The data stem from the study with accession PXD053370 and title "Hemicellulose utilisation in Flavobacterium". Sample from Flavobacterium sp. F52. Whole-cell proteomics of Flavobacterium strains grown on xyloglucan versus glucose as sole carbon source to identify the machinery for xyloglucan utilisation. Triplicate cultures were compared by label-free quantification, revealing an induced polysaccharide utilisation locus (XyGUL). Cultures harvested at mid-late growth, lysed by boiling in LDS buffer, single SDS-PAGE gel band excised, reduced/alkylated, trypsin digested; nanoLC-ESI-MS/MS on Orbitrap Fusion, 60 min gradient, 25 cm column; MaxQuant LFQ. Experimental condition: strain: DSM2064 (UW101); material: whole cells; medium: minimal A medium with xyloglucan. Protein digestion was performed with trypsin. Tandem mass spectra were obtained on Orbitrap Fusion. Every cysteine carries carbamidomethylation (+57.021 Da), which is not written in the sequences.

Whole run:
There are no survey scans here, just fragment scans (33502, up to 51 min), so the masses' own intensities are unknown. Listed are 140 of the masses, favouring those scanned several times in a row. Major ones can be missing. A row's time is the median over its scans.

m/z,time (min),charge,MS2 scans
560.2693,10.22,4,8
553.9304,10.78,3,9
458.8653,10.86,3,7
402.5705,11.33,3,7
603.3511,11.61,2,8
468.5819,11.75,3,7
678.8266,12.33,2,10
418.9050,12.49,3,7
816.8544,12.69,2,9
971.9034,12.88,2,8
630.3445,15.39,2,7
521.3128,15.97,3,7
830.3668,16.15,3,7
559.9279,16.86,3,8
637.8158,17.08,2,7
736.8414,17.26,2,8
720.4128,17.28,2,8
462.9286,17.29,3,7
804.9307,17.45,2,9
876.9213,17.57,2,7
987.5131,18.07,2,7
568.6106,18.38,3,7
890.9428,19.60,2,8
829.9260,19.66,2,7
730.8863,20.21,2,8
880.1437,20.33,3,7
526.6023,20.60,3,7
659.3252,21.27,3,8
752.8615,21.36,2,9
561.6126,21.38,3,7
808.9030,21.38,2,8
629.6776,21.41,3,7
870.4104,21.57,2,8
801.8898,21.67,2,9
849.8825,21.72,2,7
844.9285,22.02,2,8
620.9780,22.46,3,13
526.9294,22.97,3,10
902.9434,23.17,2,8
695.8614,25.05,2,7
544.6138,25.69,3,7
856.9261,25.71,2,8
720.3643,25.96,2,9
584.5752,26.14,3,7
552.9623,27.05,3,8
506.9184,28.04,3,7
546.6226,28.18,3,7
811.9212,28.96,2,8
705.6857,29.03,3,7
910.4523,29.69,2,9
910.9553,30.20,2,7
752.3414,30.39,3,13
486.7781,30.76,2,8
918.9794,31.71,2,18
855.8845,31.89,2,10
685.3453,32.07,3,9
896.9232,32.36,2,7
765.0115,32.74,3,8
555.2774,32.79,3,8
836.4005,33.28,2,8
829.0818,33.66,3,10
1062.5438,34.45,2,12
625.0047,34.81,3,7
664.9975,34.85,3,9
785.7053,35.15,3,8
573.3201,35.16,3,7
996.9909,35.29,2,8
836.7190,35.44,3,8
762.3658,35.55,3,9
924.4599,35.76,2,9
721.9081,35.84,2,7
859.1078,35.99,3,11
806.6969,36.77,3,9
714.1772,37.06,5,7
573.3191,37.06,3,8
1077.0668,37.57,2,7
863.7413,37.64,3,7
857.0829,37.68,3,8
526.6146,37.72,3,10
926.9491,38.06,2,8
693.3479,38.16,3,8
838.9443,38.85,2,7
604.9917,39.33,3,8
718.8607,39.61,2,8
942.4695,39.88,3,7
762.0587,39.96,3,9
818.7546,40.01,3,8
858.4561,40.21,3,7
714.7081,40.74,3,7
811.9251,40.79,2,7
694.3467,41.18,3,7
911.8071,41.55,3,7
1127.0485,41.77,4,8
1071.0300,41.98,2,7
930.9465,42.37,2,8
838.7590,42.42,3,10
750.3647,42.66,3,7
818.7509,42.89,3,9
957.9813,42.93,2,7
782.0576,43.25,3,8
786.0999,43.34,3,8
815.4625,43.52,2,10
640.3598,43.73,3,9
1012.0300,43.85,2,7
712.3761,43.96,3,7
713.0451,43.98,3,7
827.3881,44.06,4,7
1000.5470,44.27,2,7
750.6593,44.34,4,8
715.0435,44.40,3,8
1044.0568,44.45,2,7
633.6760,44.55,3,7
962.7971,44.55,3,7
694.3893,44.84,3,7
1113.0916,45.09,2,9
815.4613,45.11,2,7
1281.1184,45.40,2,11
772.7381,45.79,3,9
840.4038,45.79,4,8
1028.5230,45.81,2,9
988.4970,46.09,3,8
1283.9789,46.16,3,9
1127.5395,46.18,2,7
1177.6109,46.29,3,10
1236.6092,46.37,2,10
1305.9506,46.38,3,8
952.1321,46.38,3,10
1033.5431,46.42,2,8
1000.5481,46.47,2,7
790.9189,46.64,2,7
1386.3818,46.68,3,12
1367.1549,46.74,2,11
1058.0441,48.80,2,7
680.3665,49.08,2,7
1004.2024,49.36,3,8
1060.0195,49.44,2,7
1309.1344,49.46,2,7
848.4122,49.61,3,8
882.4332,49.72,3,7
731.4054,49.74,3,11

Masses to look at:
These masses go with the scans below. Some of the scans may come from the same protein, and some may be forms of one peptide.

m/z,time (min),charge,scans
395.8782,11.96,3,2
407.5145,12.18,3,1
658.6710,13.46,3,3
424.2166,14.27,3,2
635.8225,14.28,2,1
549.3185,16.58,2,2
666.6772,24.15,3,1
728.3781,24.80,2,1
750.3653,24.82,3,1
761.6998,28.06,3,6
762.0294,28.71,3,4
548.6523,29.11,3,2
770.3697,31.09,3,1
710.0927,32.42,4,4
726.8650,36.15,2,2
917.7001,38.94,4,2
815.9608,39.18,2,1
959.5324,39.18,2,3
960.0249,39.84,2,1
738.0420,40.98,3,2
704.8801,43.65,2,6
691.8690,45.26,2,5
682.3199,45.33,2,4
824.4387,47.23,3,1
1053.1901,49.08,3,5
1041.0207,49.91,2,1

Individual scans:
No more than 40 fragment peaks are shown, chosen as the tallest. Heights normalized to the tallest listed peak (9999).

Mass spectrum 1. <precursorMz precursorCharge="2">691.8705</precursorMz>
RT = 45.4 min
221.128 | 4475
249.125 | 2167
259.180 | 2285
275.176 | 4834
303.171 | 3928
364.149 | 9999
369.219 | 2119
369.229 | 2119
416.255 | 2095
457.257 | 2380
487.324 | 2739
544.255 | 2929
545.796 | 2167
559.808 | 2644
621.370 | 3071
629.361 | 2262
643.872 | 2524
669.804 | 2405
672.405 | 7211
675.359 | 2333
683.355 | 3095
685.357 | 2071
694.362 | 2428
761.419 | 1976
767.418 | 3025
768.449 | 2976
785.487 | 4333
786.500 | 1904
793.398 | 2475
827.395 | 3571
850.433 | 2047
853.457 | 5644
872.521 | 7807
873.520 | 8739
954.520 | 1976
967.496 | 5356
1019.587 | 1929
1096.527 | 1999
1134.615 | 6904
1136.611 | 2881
Peaks accounted for: 221.128 is a2; 249.125 is b2; 364.149 is b3; 487.324 is y5; 672.405 is y7; 683.355 is prec-NH3^2; 785.487 is y8; 872.521 is y9; 873.520 is y9 M+1; 1019.587 is y10; 1134.615 is y11
Shortlist:
1) TFDFSLNAGLGLK, probability 99%
From: Outer membrane protein beta-barrel domain-containing protein (BB050_02377, A0AAC9D0F6, Flavobacterium anhuiense)

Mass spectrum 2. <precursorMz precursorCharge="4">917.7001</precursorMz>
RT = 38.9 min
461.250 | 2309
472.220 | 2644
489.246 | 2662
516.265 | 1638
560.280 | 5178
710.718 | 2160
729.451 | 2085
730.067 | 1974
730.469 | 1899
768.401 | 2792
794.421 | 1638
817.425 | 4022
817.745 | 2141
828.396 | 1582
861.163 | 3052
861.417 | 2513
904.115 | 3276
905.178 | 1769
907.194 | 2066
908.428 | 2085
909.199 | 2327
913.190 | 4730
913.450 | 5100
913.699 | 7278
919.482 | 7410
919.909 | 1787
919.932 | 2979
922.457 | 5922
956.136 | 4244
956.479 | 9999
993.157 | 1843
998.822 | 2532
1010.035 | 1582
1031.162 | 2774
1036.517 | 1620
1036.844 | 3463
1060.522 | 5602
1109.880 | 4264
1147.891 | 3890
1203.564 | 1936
Peaks accounted for: 461.250 is a5; 472.220 is b5-NH3; 489.246 is b5; 560.280 is b6; 710.718 is y20^3; 729.451 is y7; 794.421 is y15^2; 913.190 is prec-H2O^4; 913.450 is prec-NH3^4; 913.699 is prec-NH3^4 M+1; 922.457 is y27^3; 956.136 is y28^3; 956.479 is y28^3 M+1; 998.822 is y29^3; 1036.844 is y30^3; 1060.522 is y31^3
Shortlist:
1) AGVNFANQTGGSDFDGISVDKEGITSYHAGLVAELK, probability 60%
2) something unlisted, probability 40%
From: Outer membrane protein beta-barrel domain-containing protein (BB050_02377, A0AAC9D0F6, Flavobacterium anhuiense), if the peptide is right

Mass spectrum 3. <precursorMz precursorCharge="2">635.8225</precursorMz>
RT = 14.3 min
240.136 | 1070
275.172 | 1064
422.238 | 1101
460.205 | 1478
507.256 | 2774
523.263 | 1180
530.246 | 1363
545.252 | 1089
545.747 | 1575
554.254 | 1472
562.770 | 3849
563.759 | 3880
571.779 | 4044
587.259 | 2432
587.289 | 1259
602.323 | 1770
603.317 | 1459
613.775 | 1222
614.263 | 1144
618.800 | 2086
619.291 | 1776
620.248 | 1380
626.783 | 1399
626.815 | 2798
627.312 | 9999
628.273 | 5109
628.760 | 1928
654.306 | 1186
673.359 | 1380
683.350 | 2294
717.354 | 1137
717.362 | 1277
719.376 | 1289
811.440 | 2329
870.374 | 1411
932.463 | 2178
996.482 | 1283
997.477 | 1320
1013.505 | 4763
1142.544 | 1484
Peaks accounted for: 240.136 is b2-H2O; 275.172 is y2; 422.238 is y3; 460.205 is b4; 507.256 is y8^2; 554.254 is b9-NH3^2; 562.770 is b9^2; 571.779 is y9^2; 626.815 is prec-H2O^2; 627.312 is prec-NH3^2; 683.350 is y5; 717.354 is b6-H2O; 811.440 is y6; 996.482 is b8; 997.477 is b8 M+1; 1013.505 is y8; 1142.544 is y9
Shortlist:
1) KESDKFNFQK, probability 99%

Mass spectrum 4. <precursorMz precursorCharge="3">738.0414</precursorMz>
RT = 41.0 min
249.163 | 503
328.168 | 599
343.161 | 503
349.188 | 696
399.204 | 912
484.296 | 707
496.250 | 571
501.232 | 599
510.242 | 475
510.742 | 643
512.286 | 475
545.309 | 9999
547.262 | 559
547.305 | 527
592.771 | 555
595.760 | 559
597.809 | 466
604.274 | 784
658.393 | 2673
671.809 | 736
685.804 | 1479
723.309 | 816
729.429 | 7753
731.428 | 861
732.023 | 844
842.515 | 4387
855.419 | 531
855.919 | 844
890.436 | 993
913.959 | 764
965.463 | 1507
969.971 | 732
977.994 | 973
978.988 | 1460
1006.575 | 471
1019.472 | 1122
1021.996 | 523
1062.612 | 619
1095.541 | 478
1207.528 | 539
Peaks accounted for: 328.168 is PVM internal; 343.161 is VQD internal; 349.188 is y3; 399.204 is PVMA internal; 501.232 is b5; 510.242 is b9^2; 545.309 is y5; 595.760 is b11-NH3^2; 604.274 is b11^2; 658.393 is y6; 685.804 is b12^2; 729.429 is y7; 842.515 is y8; 890.436 is b8; 913.959 is y16^2; 977.994 is y17^2; 1019.472 is b9; 1062.612 is y10; 1207.528 is b11
Shortlist:
1) SAVQDFKNEMGYIAIPVMAK, probability 99%
From: Outer membrane protein beta-barrel domain-containing protein (BB050_02377, A0AAC9D0F6, Flavobacterium anhuiense)

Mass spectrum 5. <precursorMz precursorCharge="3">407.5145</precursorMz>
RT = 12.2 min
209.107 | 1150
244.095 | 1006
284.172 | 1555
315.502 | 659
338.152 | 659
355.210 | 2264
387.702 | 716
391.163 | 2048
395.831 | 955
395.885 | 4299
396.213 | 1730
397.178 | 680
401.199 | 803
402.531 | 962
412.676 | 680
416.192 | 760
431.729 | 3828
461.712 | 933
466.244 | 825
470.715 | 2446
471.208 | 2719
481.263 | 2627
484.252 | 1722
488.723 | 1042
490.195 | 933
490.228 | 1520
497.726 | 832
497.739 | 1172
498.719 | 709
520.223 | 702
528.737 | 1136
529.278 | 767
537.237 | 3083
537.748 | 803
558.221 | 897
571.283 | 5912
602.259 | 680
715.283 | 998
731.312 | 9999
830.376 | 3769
Peaks accounted for: 244.095 is DQ internal; 284.172 is y2; 355.210 is y3; 391.163 is b3; 466.244 is y4-H2O; 470.715 is y8-H2O^2; 471.208 is y8-NH3^2; 484.252 is y4; 490.228 is b4; 537.237 is y9^2; 571.283 is y5; 731.312 is y6; 830.376 is y7
Shortlist:
1) FDQVCSEAHK, probability 99%

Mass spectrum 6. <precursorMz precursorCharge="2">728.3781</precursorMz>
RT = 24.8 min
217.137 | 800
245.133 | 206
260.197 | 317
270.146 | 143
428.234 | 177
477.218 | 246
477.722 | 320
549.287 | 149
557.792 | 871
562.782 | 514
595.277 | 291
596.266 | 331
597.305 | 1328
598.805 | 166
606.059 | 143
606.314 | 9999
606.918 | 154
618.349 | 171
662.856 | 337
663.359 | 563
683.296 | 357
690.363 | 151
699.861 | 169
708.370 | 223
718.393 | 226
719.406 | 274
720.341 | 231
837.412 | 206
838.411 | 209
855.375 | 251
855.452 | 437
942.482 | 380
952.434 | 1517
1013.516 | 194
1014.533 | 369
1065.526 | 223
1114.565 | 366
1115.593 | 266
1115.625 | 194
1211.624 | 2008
Peaks accounted for: 217.137 is a2; 245.133 is b2; 260.197 is y2; 270.146 is PTA internal; 428.234 is y7^2; 557.792 is y10^2; 595.277 is PTASHT internal; 597.305 is y11-H2O^2; 606.314 is y11^2; 662.856 is y12^2; 718.393 is y6; 720.341 is b7-H2O; 855.452 is y7; 942.482 is y8; 1013.516 is y9; 1114.565 is y10; 1211.624 is y11
Shortlist:
1) MIPTASHTLEDIK, probability 99%

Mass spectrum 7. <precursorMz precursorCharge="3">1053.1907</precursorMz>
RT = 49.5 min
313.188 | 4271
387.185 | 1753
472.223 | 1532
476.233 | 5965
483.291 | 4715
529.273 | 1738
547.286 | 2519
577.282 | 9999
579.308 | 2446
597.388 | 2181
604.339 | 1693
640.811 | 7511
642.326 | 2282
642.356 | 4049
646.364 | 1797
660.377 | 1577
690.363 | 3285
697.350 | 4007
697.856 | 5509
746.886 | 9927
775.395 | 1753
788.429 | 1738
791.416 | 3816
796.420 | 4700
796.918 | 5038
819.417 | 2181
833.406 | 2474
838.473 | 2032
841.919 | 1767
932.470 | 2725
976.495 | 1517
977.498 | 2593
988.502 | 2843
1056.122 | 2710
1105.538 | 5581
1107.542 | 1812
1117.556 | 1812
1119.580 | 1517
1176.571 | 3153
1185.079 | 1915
Peaks accounted for: 313.188 is b3; 387.185 is y3-H2O; 476.233 is y4; 529.273 is b5-H2O; 547.286 is b5; 577.282 is y5; 642.356 is b6-H2O; 660.377 is b6; 690.363 is y6; 775.395 is b7; 791.416 is y7; 833.406 is y16^2; 976.495 is y9; 988.502 is b10; 1105.538 is y10; 1117.556 is b11; 1176.571 is y11
Shortlist:
1) VVNFSIDGGVEYLVVMGTTAENATLTAEEK, probability 90%

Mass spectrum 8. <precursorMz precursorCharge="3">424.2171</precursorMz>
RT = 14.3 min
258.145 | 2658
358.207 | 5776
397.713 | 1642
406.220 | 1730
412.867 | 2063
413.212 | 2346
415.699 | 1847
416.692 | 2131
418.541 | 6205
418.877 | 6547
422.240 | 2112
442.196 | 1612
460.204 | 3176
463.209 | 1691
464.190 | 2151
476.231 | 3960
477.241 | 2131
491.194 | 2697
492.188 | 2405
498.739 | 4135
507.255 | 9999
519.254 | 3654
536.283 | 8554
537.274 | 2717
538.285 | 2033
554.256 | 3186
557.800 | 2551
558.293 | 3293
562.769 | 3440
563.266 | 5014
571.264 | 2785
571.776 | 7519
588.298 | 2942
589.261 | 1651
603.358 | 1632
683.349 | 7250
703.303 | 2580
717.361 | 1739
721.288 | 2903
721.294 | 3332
The same neutral mass as scan 3, at another charge and at about the same time. Shared peaks include scan 3's b4, b9^2, y3, y5, y8^2 and y9^2.
Peaks accounted for: 258.145 is b2; 397.713 is y6-NH3^2; 406.220 is y6^2; 416.692 is b7-NH3^2; 418.541 is prec-NH3^3; 418.877 is prec-NH3^3 M+1; 422.240 is y3; 442.196 is b4-H2O; 460.204 is b4; 498.739 is b8^2; 507.255 is y8^2; 519.254 is y4-NH3; 536.283 is y4; 554.256 is b9-NH3^2; 562.769 is b9^2; 563.266 is y9-NH3^2; 571.264 is b5-NH3; 571.776 is y9^2; 588.298 is b5; 683.349 is y5; 717.361 is b6-H2O
Shortlist:
1) KESDKFNFQK, probability 99%

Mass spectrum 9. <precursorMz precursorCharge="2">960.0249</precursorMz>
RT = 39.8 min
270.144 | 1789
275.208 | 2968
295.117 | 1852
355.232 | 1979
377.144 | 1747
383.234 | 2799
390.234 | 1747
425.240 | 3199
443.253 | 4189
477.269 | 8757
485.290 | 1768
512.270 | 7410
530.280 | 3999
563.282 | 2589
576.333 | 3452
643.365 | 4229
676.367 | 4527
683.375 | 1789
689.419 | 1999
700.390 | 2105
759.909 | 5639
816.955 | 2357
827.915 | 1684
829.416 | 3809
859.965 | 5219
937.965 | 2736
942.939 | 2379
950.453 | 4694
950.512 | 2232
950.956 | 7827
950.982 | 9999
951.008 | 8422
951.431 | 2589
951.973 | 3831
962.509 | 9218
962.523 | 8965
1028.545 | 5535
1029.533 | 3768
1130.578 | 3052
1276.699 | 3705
Peaks accounted for: 270.144 is b3-H2O; 275.208 is y2; 383.234 is b4-H2O; 390.234 is y3; 477.269 is y4; 512.270 is b5-H2O; 530.280 is b5; 576.333 is y5; 643.365 is b6; 689.419 is y6; 700.390 is b7; 759.909 is y14^2; 859.965 is y16^2; 951.008 is prec-H2O^2; 1276.699 is y12
Shortlist:
1) SLSLELGPQASFLVSN[+0.9840]KK, probability 99%
From: Outer membrane protein beta-barrel domain-containing protein (BB050_02377, A0AAC9D0F6, Flavobacterium anhuiense)

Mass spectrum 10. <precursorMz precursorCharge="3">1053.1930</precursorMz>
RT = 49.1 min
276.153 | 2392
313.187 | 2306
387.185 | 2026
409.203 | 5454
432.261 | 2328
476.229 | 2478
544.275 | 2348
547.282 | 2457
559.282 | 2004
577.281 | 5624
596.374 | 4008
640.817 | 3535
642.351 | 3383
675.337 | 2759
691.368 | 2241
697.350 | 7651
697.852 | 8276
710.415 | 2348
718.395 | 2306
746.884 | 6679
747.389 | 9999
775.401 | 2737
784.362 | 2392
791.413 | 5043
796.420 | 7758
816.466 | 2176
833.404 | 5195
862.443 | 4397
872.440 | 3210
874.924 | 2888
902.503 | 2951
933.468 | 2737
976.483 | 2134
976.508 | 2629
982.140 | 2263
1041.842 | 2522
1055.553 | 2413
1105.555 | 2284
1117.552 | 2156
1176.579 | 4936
The same precursor as scan 7 and at about the same time. The peaks in common include that scan's b11, y4, y5, y7, y9, y10, y11 and y16^2.
Peaks accounted for: 276.153 is y2; 313.187 is b3; 387.185 is y3-H2O; 476.229 is y4; 544.275 is y10-H2O^2; 547.282 is b5; 559.282 is y5-H2O; 577.281 is y5; 642.351 is b6-H2O; 775.401 is b7; 791.413 is y7; 833.404 is y16^2; 862.443 is y8; 976.483 is y9; 1105.555 is y10; 1117.552 is b11; 1176.579 is y11
Shortlist:
1) VVNFSIDGGVEYLVVMGTTAENATLTAEEK, probability 90%

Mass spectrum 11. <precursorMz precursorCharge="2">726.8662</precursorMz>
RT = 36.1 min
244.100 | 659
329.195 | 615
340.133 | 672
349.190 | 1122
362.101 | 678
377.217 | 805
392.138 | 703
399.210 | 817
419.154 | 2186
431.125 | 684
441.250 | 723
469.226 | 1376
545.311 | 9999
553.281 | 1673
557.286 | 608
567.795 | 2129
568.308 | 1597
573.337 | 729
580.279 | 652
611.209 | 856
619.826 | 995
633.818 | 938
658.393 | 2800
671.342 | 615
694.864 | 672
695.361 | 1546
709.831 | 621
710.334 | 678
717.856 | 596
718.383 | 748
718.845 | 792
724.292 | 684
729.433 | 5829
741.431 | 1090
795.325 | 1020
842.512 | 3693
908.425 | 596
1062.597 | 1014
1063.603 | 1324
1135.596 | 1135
Compared with scan 4, the neutral mass is about 759.38 Da lighter. Shared peaks include scan 4's y3, y5, y6, y7, y8 and y10.
Peaks accounted for: 349.190 is y3; 431.125 is b4-NH3; 441.250 is IPVM internal; 545.311 is y5; 611.209 is b5; 658.393 is y6; 694.864 is prec-CH4SO^2; 717.856 is prec-H2O^2; 724.292 is b6; 729.433 is y7; 795.325 is b7; 842.512 is y8; 908.425 is b8; 1062.597 is y10; 1063.603 is y10 M+1
Shortlist:
1) NEM[+15.9949]GYIAIPVMAK, probability 99%
From: Outer membrane protein beta-barrel domain-containing protein (BB050_02377, A0AAC9D0F6, Flavobacterium anhuiense)

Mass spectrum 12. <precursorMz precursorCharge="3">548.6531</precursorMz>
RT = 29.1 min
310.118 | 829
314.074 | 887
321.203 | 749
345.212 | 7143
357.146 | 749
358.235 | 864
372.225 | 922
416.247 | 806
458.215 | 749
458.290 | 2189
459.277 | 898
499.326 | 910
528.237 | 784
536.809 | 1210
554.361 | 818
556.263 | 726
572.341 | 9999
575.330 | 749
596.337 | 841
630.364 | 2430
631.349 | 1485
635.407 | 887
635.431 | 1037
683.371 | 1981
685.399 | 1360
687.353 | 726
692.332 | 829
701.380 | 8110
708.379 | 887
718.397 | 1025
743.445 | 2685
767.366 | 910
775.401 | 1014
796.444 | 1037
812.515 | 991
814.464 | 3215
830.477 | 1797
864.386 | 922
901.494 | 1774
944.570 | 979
Peaks accounted for: 345.212 is y3; 372.225 is b6^2; 458.290 is y4; 499.326 is b4; 536.809 is b9^2; 572.341 is y6; 630.364 is b5; 683.371 is y7-H2O; 701.380 is y7; 743.445 is b6; 796.444 is y8-H2O; 814.464 is y8; 830.477 is b7; 901.494 is y9
Shortlist:
1) KKLEMLSLEGGLPTK, probability 99%

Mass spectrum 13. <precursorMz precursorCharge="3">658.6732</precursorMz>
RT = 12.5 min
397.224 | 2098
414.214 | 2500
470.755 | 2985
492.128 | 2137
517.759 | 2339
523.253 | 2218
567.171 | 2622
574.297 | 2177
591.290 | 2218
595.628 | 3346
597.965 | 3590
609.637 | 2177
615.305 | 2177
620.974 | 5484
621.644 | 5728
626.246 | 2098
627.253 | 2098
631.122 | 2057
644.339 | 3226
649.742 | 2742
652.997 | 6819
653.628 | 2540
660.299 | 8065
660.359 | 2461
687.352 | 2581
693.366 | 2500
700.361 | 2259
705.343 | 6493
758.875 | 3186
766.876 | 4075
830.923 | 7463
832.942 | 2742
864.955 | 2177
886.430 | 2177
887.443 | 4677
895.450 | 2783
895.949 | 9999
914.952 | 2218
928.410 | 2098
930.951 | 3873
Peaks accounted for: 414.214 is b7^2; 470.755 is b8^2; 517.759 is y9^2; 574.297 is y10^2; 620.974 is y16^3; 652.997 is prec-NH3^3; 705.343 is y6; 766.876 is y13^2; 830.923 is y14^2; 886.430 is y15-H2O^2; 895.450 is y15^2; 930.951 is y16^2
Shortlist:
1) LAEKQEQLSNKDVENTK, probability 90%

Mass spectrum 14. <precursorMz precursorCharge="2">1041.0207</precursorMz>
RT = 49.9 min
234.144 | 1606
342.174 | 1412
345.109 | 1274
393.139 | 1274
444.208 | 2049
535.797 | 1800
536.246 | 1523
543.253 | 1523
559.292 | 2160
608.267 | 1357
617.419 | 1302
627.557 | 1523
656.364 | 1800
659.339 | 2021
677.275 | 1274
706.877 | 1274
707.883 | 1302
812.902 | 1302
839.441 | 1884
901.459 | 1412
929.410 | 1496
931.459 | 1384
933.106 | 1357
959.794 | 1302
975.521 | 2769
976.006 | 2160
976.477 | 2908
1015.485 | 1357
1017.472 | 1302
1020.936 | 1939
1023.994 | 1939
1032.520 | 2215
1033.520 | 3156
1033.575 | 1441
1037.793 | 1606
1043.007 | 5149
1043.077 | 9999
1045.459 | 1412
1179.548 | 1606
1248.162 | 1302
Peaks accounted for: 393.139 is b3; 901.459 is b8; 1032.520 is prec-NH3^2; 1033.520 is y9; 1179.548 is b10
Shortlist:
1) NYDPAIARFMSIDPLTEK, probability 30%
2) something unlisted, probability 70%
From: RHS repeat-associated core domain-containing protein (SAMN02927916_3339, A0ABY0LY38, Flavobacterium anhuiense), if the peptide is right

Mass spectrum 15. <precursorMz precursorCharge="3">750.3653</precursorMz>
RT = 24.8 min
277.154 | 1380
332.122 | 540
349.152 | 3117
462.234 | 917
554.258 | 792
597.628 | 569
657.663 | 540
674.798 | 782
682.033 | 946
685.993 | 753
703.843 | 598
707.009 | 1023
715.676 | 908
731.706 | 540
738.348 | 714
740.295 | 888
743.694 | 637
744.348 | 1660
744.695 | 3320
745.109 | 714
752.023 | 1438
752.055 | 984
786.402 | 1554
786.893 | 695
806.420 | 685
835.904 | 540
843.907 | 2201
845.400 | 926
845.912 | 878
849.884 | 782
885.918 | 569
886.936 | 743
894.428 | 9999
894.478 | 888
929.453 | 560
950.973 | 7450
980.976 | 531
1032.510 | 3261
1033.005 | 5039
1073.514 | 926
Peaks accounted for: nothing assigned
Shortlist: unidentified

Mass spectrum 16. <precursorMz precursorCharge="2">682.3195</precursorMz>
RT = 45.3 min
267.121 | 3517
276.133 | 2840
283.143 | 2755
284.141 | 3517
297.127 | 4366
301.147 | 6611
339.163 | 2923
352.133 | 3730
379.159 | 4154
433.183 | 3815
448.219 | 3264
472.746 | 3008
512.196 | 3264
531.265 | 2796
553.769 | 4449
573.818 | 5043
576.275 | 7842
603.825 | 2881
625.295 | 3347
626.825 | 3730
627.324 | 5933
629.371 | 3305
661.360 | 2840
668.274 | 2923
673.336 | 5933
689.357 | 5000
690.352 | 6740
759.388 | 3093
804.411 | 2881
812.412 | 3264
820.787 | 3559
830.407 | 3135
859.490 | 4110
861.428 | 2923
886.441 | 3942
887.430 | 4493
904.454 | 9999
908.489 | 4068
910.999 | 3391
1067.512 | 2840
Peaks accounted for: 283.143 is b3-H2O; 297.127 is y2; 301.147 is b3; 352.133 is GYM internal; 379.159 is SAGY internal; 448.219 is b4; 576.275 is b5; 661.360 is a6; 689.357 is b6; 830.407 is b8-NH3; 886.441 is b9-H2O; 887.430 is b9-NH3; 904.454 is b9; 1067.512 is b10
Shortlist:
1) NSVFQLSAGYMF, probability 99%
From: Outer membrane protein beta-barrel domain-containing protein (BB050_02377, A0AAC9D0F6, Flavobacterium anhuiense)

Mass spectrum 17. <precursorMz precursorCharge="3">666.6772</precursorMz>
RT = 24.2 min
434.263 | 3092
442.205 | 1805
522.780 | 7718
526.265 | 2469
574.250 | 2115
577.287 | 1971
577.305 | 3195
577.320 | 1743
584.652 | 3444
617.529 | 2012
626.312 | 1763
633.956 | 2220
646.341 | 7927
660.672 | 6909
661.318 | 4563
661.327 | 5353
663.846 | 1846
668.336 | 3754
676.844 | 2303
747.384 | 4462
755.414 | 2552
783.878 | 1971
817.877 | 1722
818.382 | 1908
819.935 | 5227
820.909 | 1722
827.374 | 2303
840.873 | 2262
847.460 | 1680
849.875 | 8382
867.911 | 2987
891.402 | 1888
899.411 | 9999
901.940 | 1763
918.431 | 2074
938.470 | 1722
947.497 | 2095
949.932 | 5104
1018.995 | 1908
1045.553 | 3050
Peaks accounted for: 434.263 is y4; 522.780 is y10^2; 526.265 is b9^2; 584.652 is y16^3; 626.312 is b11^2; 646.341 is y6; 660.672 is prec-H2O^3; 668.336 is b12-NH3^2; 676.844 is b12^2; 747.384 is y7; 755.414 is y14^2; 819.935 is y15^2; 867.911 is b16-H2O^2; 947.497 is y9
Shortlist:
1) DMIEHSLKPTVTPDTSVK, probability 90%

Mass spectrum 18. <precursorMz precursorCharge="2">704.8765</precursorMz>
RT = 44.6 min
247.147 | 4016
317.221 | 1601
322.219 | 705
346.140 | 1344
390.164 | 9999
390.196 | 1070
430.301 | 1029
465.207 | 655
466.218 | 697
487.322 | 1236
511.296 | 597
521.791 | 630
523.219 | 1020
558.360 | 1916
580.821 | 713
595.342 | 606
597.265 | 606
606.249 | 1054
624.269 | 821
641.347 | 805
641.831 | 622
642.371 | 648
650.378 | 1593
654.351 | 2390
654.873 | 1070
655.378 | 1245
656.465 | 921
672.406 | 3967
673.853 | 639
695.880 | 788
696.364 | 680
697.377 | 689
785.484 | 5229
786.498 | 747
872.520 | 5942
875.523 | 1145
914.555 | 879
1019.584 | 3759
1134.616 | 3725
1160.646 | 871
Compared with scan 1, this peptide measures about 26.01 Da heavier. The peaks in common include that scan's y5, y7, y8, y9, y10 and y11. Shifted by that mass: scan 1's b3 to 390.164.
Peaks accounted for: 247.147 is a2; 317.221 is y3; 390.164 is b3; 430.301 is y4; 487.322 is y5; 558.360 is y6; 606.249 is b5-H2O; 624.269 is b5; 641.347 is y12^2; 655.378 is y7-NH3; 672.406 is y7; 695.880 is prec-H2O^2; 696.364 is prec-NH3^2; 785.484 is y8; 872.520 is y9; 1019.584 is y10; 1134.616 is y11
Shortlist:
1) [+26.0157]-TFDFSLNAGLGLK, probability 80%
2) something unlisted, probability 20%
From: Outer membrane protein beta-barrel domain-containing protein (BB050_02377, A0AAC9D0F6, Flavobacterium anhuiense), if the peptide is right

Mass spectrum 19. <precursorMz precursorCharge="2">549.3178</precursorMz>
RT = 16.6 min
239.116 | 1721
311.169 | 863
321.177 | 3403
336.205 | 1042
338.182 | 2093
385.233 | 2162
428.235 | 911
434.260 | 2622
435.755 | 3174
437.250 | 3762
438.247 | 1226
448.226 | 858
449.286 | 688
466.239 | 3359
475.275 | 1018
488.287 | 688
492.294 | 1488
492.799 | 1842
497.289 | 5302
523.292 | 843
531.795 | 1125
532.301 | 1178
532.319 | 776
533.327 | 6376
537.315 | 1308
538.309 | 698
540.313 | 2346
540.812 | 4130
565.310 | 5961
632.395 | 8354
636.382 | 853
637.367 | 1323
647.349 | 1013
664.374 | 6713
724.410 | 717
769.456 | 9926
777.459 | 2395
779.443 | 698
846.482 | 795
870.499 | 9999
Peaks accounted for: 311.169 is b3-H2O; 321.177 is y3; 336.205 is HVV internal; 338.182 is THV internal; 385.233 is y7^2; 434.260 is y4; 435.755 is y8^2; 437.250 is THVV internal; 438.247 is a4; 448.226 is b4-H2O; 449.286 is HVVI internal; 466.239 is b4; 492.294 is y9^2; 492.799 is y9^2 M+1; 533.327 is y5; 537.315 is a5; 540.313 is prec-H2O^2; 540.812 is prec-NH3^2; 565.310 is b5; 632.395 is y6; 636.382 is a6; 647.349 is b6-NH3; 664.374 is b6; 769.456 is y7; 777.459 is b7; 846.482 is b8-H2O; 870.499 is y8
Shortlist:
1) NLTHVVISSK, probability 99%

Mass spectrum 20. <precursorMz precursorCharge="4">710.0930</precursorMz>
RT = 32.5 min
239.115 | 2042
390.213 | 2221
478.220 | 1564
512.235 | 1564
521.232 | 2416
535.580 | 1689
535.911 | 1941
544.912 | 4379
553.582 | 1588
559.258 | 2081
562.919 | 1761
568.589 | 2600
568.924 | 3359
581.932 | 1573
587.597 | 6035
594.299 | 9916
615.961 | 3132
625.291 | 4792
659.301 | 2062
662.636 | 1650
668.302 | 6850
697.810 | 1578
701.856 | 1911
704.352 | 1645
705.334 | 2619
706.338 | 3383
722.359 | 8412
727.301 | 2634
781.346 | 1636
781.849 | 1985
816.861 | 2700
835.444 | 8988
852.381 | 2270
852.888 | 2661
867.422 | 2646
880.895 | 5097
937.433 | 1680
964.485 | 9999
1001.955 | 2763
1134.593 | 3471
Peaks accounted for: 239.115 is b2; 390.213 is y3; 478.220 is b14^3; 521.232 is b15^3; 544.912 is b16^3; 568.589 is b17^3; 568.924 is b17^3 M+1; 587.597 is b18^3; 594.299 is y5; 625.291 is b19^3; 668.302 is b13^2; 704.352 is y19^3; 705.334 is y6-NH3; 722.359 is y6; 727.301 is b8; 781.346 is b15^2; 781.849 is b15^2 M+1; 816.861 is b16^2; 835.444 is y7; 852.381 is b17^2; 852.888 is b17^2 M+1; 880.895 is b18^2; 937.433 is b19^2; 964.485 is y8; 1001.955 is b20^2; 1134.593 is y10
Shortlist:
1) THGAASSDHVDKEPEAAGLELQGFGWK, probability 99%

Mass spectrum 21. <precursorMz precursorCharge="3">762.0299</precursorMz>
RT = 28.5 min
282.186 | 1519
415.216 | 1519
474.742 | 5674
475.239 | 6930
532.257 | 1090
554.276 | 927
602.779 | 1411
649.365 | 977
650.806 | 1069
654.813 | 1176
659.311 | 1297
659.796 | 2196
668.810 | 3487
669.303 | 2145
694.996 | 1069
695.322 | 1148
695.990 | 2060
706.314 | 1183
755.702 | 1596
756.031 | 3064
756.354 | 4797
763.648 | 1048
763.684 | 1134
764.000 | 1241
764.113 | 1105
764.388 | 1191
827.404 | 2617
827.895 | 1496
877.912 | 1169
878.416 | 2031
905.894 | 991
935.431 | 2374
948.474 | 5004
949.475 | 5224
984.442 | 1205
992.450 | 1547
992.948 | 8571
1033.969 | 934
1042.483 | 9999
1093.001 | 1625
Peaks accounted for: 282.186 is b3-H2O; 415.216 is b4; 474.742 is y8^2; 532.257 is y9^2; 602.779 is b11-NH3^2; 649.365 is y5; 659.796 is b12-H2O^2; 668.810 is b12^2; 695.322 is y18^3; 756.031 is prec-H2O^3; 756.354 is prec-NH3^3; 764.388 is y6; 827.404 is y14^2; 877.912 is y15^2; 878.416 is y15^2 M+1; 935.431 is y16^2; 948.474 is y8; 949.475 is y8 M+1; 984.442 is y17-NH3^2; 992.948 is y17^2; 1033.969 is y18-NH3^2; 1042.483 is y18^2; 1093.001 is y19^2
Shortlist:
1) VTVDDTNKNFSN[+0.9840]PSDFNLQK, probability 55%
2) VTVDDTNKN[+0.9840]FSNPSDFNLQK, probability 25%
3) VTVDDTN[+0.9840]KNFSNPSDFNLQK, probability 15%
Localization is not certain.

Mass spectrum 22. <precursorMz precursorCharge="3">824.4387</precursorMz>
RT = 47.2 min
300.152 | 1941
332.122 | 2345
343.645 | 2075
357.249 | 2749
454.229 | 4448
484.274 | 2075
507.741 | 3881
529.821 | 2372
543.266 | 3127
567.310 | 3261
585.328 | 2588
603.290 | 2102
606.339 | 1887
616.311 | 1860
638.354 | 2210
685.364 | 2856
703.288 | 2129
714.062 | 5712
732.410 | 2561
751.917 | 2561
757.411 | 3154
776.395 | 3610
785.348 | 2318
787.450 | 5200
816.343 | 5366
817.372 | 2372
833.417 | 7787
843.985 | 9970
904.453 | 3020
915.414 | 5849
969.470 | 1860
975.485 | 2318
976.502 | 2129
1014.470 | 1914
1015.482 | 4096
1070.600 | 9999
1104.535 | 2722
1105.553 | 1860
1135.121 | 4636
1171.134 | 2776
Peaks accounted for: 300.152 is ADL internal; 332.122 is b3; 357.249 is y3; 454.229 is PENI internal; 567.310 is PENII internal; 638.354 is PENIIA internal; 714.062 is y19^3; 751.917 is y13^2; 785.348 is b7; 787.450 is y14^2; 843.985 is y15^2; 969.470 is b9; 1070.600 is y19^2; 1135.121 is y20^2
Shortlist:
1) MAEPENIIAFLEADLESKLPLK, probability 90%

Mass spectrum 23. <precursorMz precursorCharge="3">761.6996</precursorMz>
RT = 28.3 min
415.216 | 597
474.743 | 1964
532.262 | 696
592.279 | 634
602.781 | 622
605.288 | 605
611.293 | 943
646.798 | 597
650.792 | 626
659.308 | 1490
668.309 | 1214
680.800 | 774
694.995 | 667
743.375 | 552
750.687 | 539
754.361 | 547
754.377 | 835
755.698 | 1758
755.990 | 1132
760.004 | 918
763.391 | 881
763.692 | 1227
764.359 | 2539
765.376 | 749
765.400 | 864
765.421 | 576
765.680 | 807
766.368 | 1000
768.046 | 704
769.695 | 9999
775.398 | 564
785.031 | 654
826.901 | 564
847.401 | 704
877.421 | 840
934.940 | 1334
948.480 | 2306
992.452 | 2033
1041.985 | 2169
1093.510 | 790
Peaks accounted for: 415.216 is b4; 474.743 is y8^2; 602.781 is b11-NH3^2; 611.293 is b11^2; 659.308 is b12-H2O^2; 668.309 is b12^2; 694.995 is y18^3; 755.698 is prec-H2O^3; 826.901 is y14^2; 877.421 is y15^2; 934.940 is y16^2; 948.480 is y8; 992.452 is y17^2; 1041.985 is y18^2
Shortlist:
1) VTVDDTNKNFSNPSDFNLQK, probability 90%

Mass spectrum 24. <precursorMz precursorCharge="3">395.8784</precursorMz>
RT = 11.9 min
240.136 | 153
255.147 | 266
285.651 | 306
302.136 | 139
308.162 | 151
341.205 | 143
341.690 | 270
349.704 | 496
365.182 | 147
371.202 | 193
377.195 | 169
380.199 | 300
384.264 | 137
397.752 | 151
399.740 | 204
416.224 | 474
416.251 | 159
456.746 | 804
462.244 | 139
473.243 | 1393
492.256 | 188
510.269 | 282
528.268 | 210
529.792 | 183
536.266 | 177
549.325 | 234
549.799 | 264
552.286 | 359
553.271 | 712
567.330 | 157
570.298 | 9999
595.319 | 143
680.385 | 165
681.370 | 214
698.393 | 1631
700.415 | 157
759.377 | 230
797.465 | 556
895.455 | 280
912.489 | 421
Peaks accounted for: 255.147 is y2-NH3; 285.651 is y6^2; 302.136 is SVD internal; 349.704 is y7^2; 377.195 is b8-NH3^2; 416.224 is y4; 456.746 is y9^2; 473.243 is y5; 549.799 is y11^2; 552.286 is y6-H2O; 553.271 is y6-NH3; 570.298 is y6; 680.385 is y7-H2O; 681.370 is y7-NH3; 698.393 is y7; 797.465 is y8; 895.455 is y9-NH3; 912.489 is y9
Shortlist:
1) SSVDVKPGSGPR, probability 99%

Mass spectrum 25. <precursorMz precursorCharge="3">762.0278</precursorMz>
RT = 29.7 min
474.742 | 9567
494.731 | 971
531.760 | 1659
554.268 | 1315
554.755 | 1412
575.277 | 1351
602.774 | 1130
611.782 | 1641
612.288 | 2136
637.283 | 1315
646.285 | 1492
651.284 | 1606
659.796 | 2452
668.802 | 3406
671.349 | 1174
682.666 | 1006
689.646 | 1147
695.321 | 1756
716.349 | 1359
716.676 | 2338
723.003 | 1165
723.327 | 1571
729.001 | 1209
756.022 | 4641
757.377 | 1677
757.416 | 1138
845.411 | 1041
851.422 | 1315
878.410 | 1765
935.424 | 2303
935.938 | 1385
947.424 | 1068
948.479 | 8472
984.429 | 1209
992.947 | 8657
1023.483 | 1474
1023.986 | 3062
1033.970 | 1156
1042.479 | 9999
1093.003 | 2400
Relative to scan 23, this peptide measures about 0.98 Da heavier. The peaks in common include that scan's y8 and y8^2. Moved by the same mass, divided by the ion's charge: scan 23's b11^2 to 611.782, b12^2 to 668.802, y16^2 to 935.424, y17^2 to 992.947, y18^2 to 1042.479.
Peaks accounted for: 474.742 is y8^2; 494.731 is b9^2; 531.760 is y9^2; 575.277 is y10^2; 602.774 is b11-H2O^2; 611.782 is b11^2; 612.288 is b11^2 M+1; 659.796 is b12-H2O^2; 668.802 is b12^2; 695.321 is y18^3; 729.001 is y19^3; 756.022 is prec-H2O^3; 851.422 is y7; 935.424 is y16^2; 948.479 is y8; 984.429 is y17-NH3^2; 992.947 is y17^2; 1033.970 is y18-NH3^2; 1042.479 is y18^2; 1093.003 is y19^2
Shortlist:
1) VTVDDTNKN[+0.9840]FSNPSDFNLQK, probability 55%
2) VTVDDTN[+0.9840]KNFSNPSDFNLQK, probability 35%
3) something unlisted, probability 10%
Localization is not certain.

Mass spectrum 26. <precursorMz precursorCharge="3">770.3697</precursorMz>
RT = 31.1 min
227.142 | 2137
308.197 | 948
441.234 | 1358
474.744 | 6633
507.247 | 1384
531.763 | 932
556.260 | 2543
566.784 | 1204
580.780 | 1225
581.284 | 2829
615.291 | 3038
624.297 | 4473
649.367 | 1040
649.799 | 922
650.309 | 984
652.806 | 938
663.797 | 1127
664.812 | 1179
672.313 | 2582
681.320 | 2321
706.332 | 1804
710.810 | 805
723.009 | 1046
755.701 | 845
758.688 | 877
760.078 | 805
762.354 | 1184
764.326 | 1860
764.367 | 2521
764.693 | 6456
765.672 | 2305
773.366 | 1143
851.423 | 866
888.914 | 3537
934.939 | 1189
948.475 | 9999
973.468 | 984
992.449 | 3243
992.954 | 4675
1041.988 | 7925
Relative to scan 23, the neutral mass is about 26.01 Da heavier. The peaks in common include that scan's y8, y8^2, y16^2, y17^2 and y18^2. Moved by the same mass, divided by the ion's charge: scan 23's b4 to 441.234, b11^2 to 624.297, b12^2 to 681.320.
Peaks accounted for: 308.197 is b3-H2O; 441.234 is b4; 474.744 is y8^2; 507.247 is b9^2; 531.763 is y9^2; 556.260 is b5; 580.780 is b10^2; 615.291 is b11-H2O^2; 624.297 is b11^2; 649.367 is y5; 672.313 is b12-H2O^2; 681.320 is b12^2; 764.367 is prec-H2O^3; 764.693 is prec-NH3^3; 773.366 is b14^2; 851.423 is y7; 934.939 is y16^2; 948.475 is y8; 992.449 is y17^2; 992.954 is y17^2 M+1; 1041.988 is y18^2
Shortlist:
1) [+26.0157]-VTVDDTNKNFSNPSDFNLQK, probability 80%
2) something unlisted, probability 20%

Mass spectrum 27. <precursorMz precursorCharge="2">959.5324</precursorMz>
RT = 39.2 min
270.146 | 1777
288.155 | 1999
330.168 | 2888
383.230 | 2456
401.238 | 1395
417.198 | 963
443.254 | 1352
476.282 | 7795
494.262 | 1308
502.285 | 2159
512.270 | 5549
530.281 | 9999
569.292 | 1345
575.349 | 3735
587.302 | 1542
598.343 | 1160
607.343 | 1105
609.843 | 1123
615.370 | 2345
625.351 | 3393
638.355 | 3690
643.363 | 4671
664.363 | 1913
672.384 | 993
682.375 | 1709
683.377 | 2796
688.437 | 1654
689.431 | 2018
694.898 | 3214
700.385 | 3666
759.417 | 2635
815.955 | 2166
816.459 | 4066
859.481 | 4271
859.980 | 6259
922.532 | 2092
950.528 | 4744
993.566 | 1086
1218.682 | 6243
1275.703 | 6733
Compared with scan 9, the neutral mass is about 0.98 Da lighter. Recurring here: that scan's b5, b6 and b7. Moved by the same mass, divided by the ion's charge: that scan's y4 to 476.282, y5 to 575.349, y6 to 688.437, y12 to 1275.703, y14^2 to 759.417.
Peaks accounted for: 270.146 is b3-H2O; 288.155 is b3; 330.168 is SLE internal; 383.230 is b4-H2O; 401.238 is b4; 476.282 is y4; 502.285 is a5; 512.270 is b5-H2O; 530.281 is b5; 575.349 is y5; 609.843 is y11^2; 615.370 is a6; 625.351 is b6-H2O; 638.355 is y12^2; 643.363 is b6; 682.375 is b7-H2O; 688.437 is y6; 694.898 is y13^2; 700.385 is b7; 759.417 is y14^2; 815.955 is y15^2; 816.459 is y15^2 M+1; 859.481 is y16^2; 859.980 is y16^2 M+1; 922.532 is y8; 950.528 is prec-H2O^2; 993.566 is y9; 1218.682 is y11; 1275.703 is y12
Shortlist:
1) SLSLELGPQASFLVSNKK, probability 99%
From: Outer membrane protein beta-barrel domain-containing protein (BB050_02377, A0AAC9D0F6, Flavobacterium anhuiense)

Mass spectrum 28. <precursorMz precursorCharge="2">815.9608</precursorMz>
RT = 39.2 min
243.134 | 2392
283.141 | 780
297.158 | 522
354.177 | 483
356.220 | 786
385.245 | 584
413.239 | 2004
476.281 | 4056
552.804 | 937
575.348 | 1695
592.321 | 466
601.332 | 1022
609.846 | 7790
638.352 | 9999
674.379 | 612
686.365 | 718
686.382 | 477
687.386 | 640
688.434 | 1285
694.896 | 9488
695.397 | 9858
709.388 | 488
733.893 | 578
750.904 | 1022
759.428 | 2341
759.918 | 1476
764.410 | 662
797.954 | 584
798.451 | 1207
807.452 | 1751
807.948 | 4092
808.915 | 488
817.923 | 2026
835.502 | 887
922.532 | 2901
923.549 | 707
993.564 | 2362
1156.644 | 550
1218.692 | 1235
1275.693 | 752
Against scan 27, this peptide measures about 287.14 Da lighter. Recurring here: scan 27's y6, y8, y9, y11, y11^2, y12, y13^2 and y14^2. Moved by the same mass: that scan's b5 to 243.134 (b2 here), b6 to 356.220 (b3 here), b7 to 413.239 (b4 here).
Peaks accounted for: 243.134 is b2; 283.141 is GPQ internal; 297.158 is PQA internal; 354.177 is GPQA internal; 356.220 is b3; 385.245 is a4; 413.239 is b4; 476.281 is y4; 552.804 is y10-NH3^2; 575.348 is y5; 601.332 is y11-NH3^2; 609.846 is y11^2; 638.352 is b6; 686.382 is y13-NH3^2; 688.434 is y6; 694.896 is y13^2; 695.397 is y13^2 M+1; 709.388 is b7; 733.893 is b14-H2O^2; 750.904 is y14-NH3^2; 759.428 is y14^2; 807.452 is prec-NH3^2; 835.502 is y7; 922.532 is y8; 993.564 is y9; 1218.692 is y11; 1275.693 is y12
Shortlist:
1) LELGPQASFLVSNKK, probability 99%
From: Outer membrane protein beta-barrel domain-containing protein (BB050_02377, A0AAC9D0F6, Flavobacterium anhuiense)

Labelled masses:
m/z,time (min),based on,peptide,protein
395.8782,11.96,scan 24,SSVDVKPGSGPR,-
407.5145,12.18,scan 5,FDQVCSEAHK,-
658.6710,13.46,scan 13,LAEKQEQLSNKDVENTK,-
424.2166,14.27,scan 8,KESDKFNFQK,-
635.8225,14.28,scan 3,KESDKFNFQK,-
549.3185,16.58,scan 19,NLTHVVISSK,-
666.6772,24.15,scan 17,DMIEHSLKPTVTPDTSVK,-
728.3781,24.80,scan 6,MIPTASHTLEDIK,-
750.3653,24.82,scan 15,unknown,-
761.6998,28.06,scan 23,VTVDDTNKNFSNPSDFNLQK,-
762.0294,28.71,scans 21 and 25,VTVDDTNKNFSN[+0.9840]PSDFNLQK (site uncertain),-
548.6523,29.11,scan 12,KKLEMLSLEGGLPTK,-
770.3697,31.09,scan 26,[+26.0157]-VTVDDTNKNFSNPSDFNLQK (uncertain),-
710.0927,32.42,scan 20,THGAASSDHVDKEPEAAGLELQGFGWK,-
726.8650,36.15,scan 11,NEM[+15.9949]GYIAIPVMAK,Outer membrane protein beta-barrel domain-containing protein (A0AAC9D0F6)
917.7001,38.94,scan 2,AGVNFANQTGGSDFDGISVDKEGITSYHAGLVAELK (uncertain),"Outer membrane protein beta-barrel domain-containing protein (A0AAC9D0F6), if the peptide is right"
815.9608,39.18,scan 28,LELGPQASFLVSNKK,Outer membrane protein beta-barrel domain-containing protein (A0AAC9D0F6)
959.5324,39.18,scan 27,SLSLELGPQASFLVSNKK,Outer membrane protein beta-barrel domain-containing protein (A0AAC9D0F6)
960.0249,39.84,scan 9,SLSLELGPQASFLVSN[+0.9840]KK,Outer membrane protein beta-barrel domain-containing protein (A0AAC9D0F6)
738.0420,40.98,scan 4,SAVQDFKNEMGYIAIPVMAK,Outer membrane protein beta-barrel domain-containing protein (A0AAC9D0F6)
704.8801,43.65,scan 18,[+26.0157]-TFDFSLNAGLGLK (uncertain),"Outer membrane protein beta-barrel domain-containing protein (A0AAC9D0F6), if the peptide is right"
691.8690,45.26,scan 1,TFDFSLNAGLGLK,Outer membrane protein beta-barrel domain-containing protein (A0AAC9D0F6)
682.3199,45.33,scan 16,NSVFQLSAGYMF,Outer membrane protein beta-barrel domain-containing protein (A0AAC9D0F6)
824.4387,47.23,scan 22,MAEPENIIAFLEADLESKLPLK,-
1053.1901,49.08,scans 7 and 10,VVNFSIDGGVEYLVVMGTTAENATLTAEEK,-
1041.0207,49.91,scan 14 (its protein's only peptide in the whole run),NYDPAIARFMSIDPLTEK (only a guess),"RHS repeat-associated core domain-containing protein (A0ABY0LY38), if the peptide is right (rests on one peptide)"

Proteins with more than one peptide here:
- Scans 1, 4, 9, 11, 16, 27 and 28: 6 peptides of Outer membrane protein beta-barrel domain-containing protein (BB050_02377, A0AAC9D0F6, Flavobacterium anhuiense). These scans cover residues 86-105, 111-128, 137-149 and 175-186 of its 186 residues. Scans 2 and 18 may belong here too.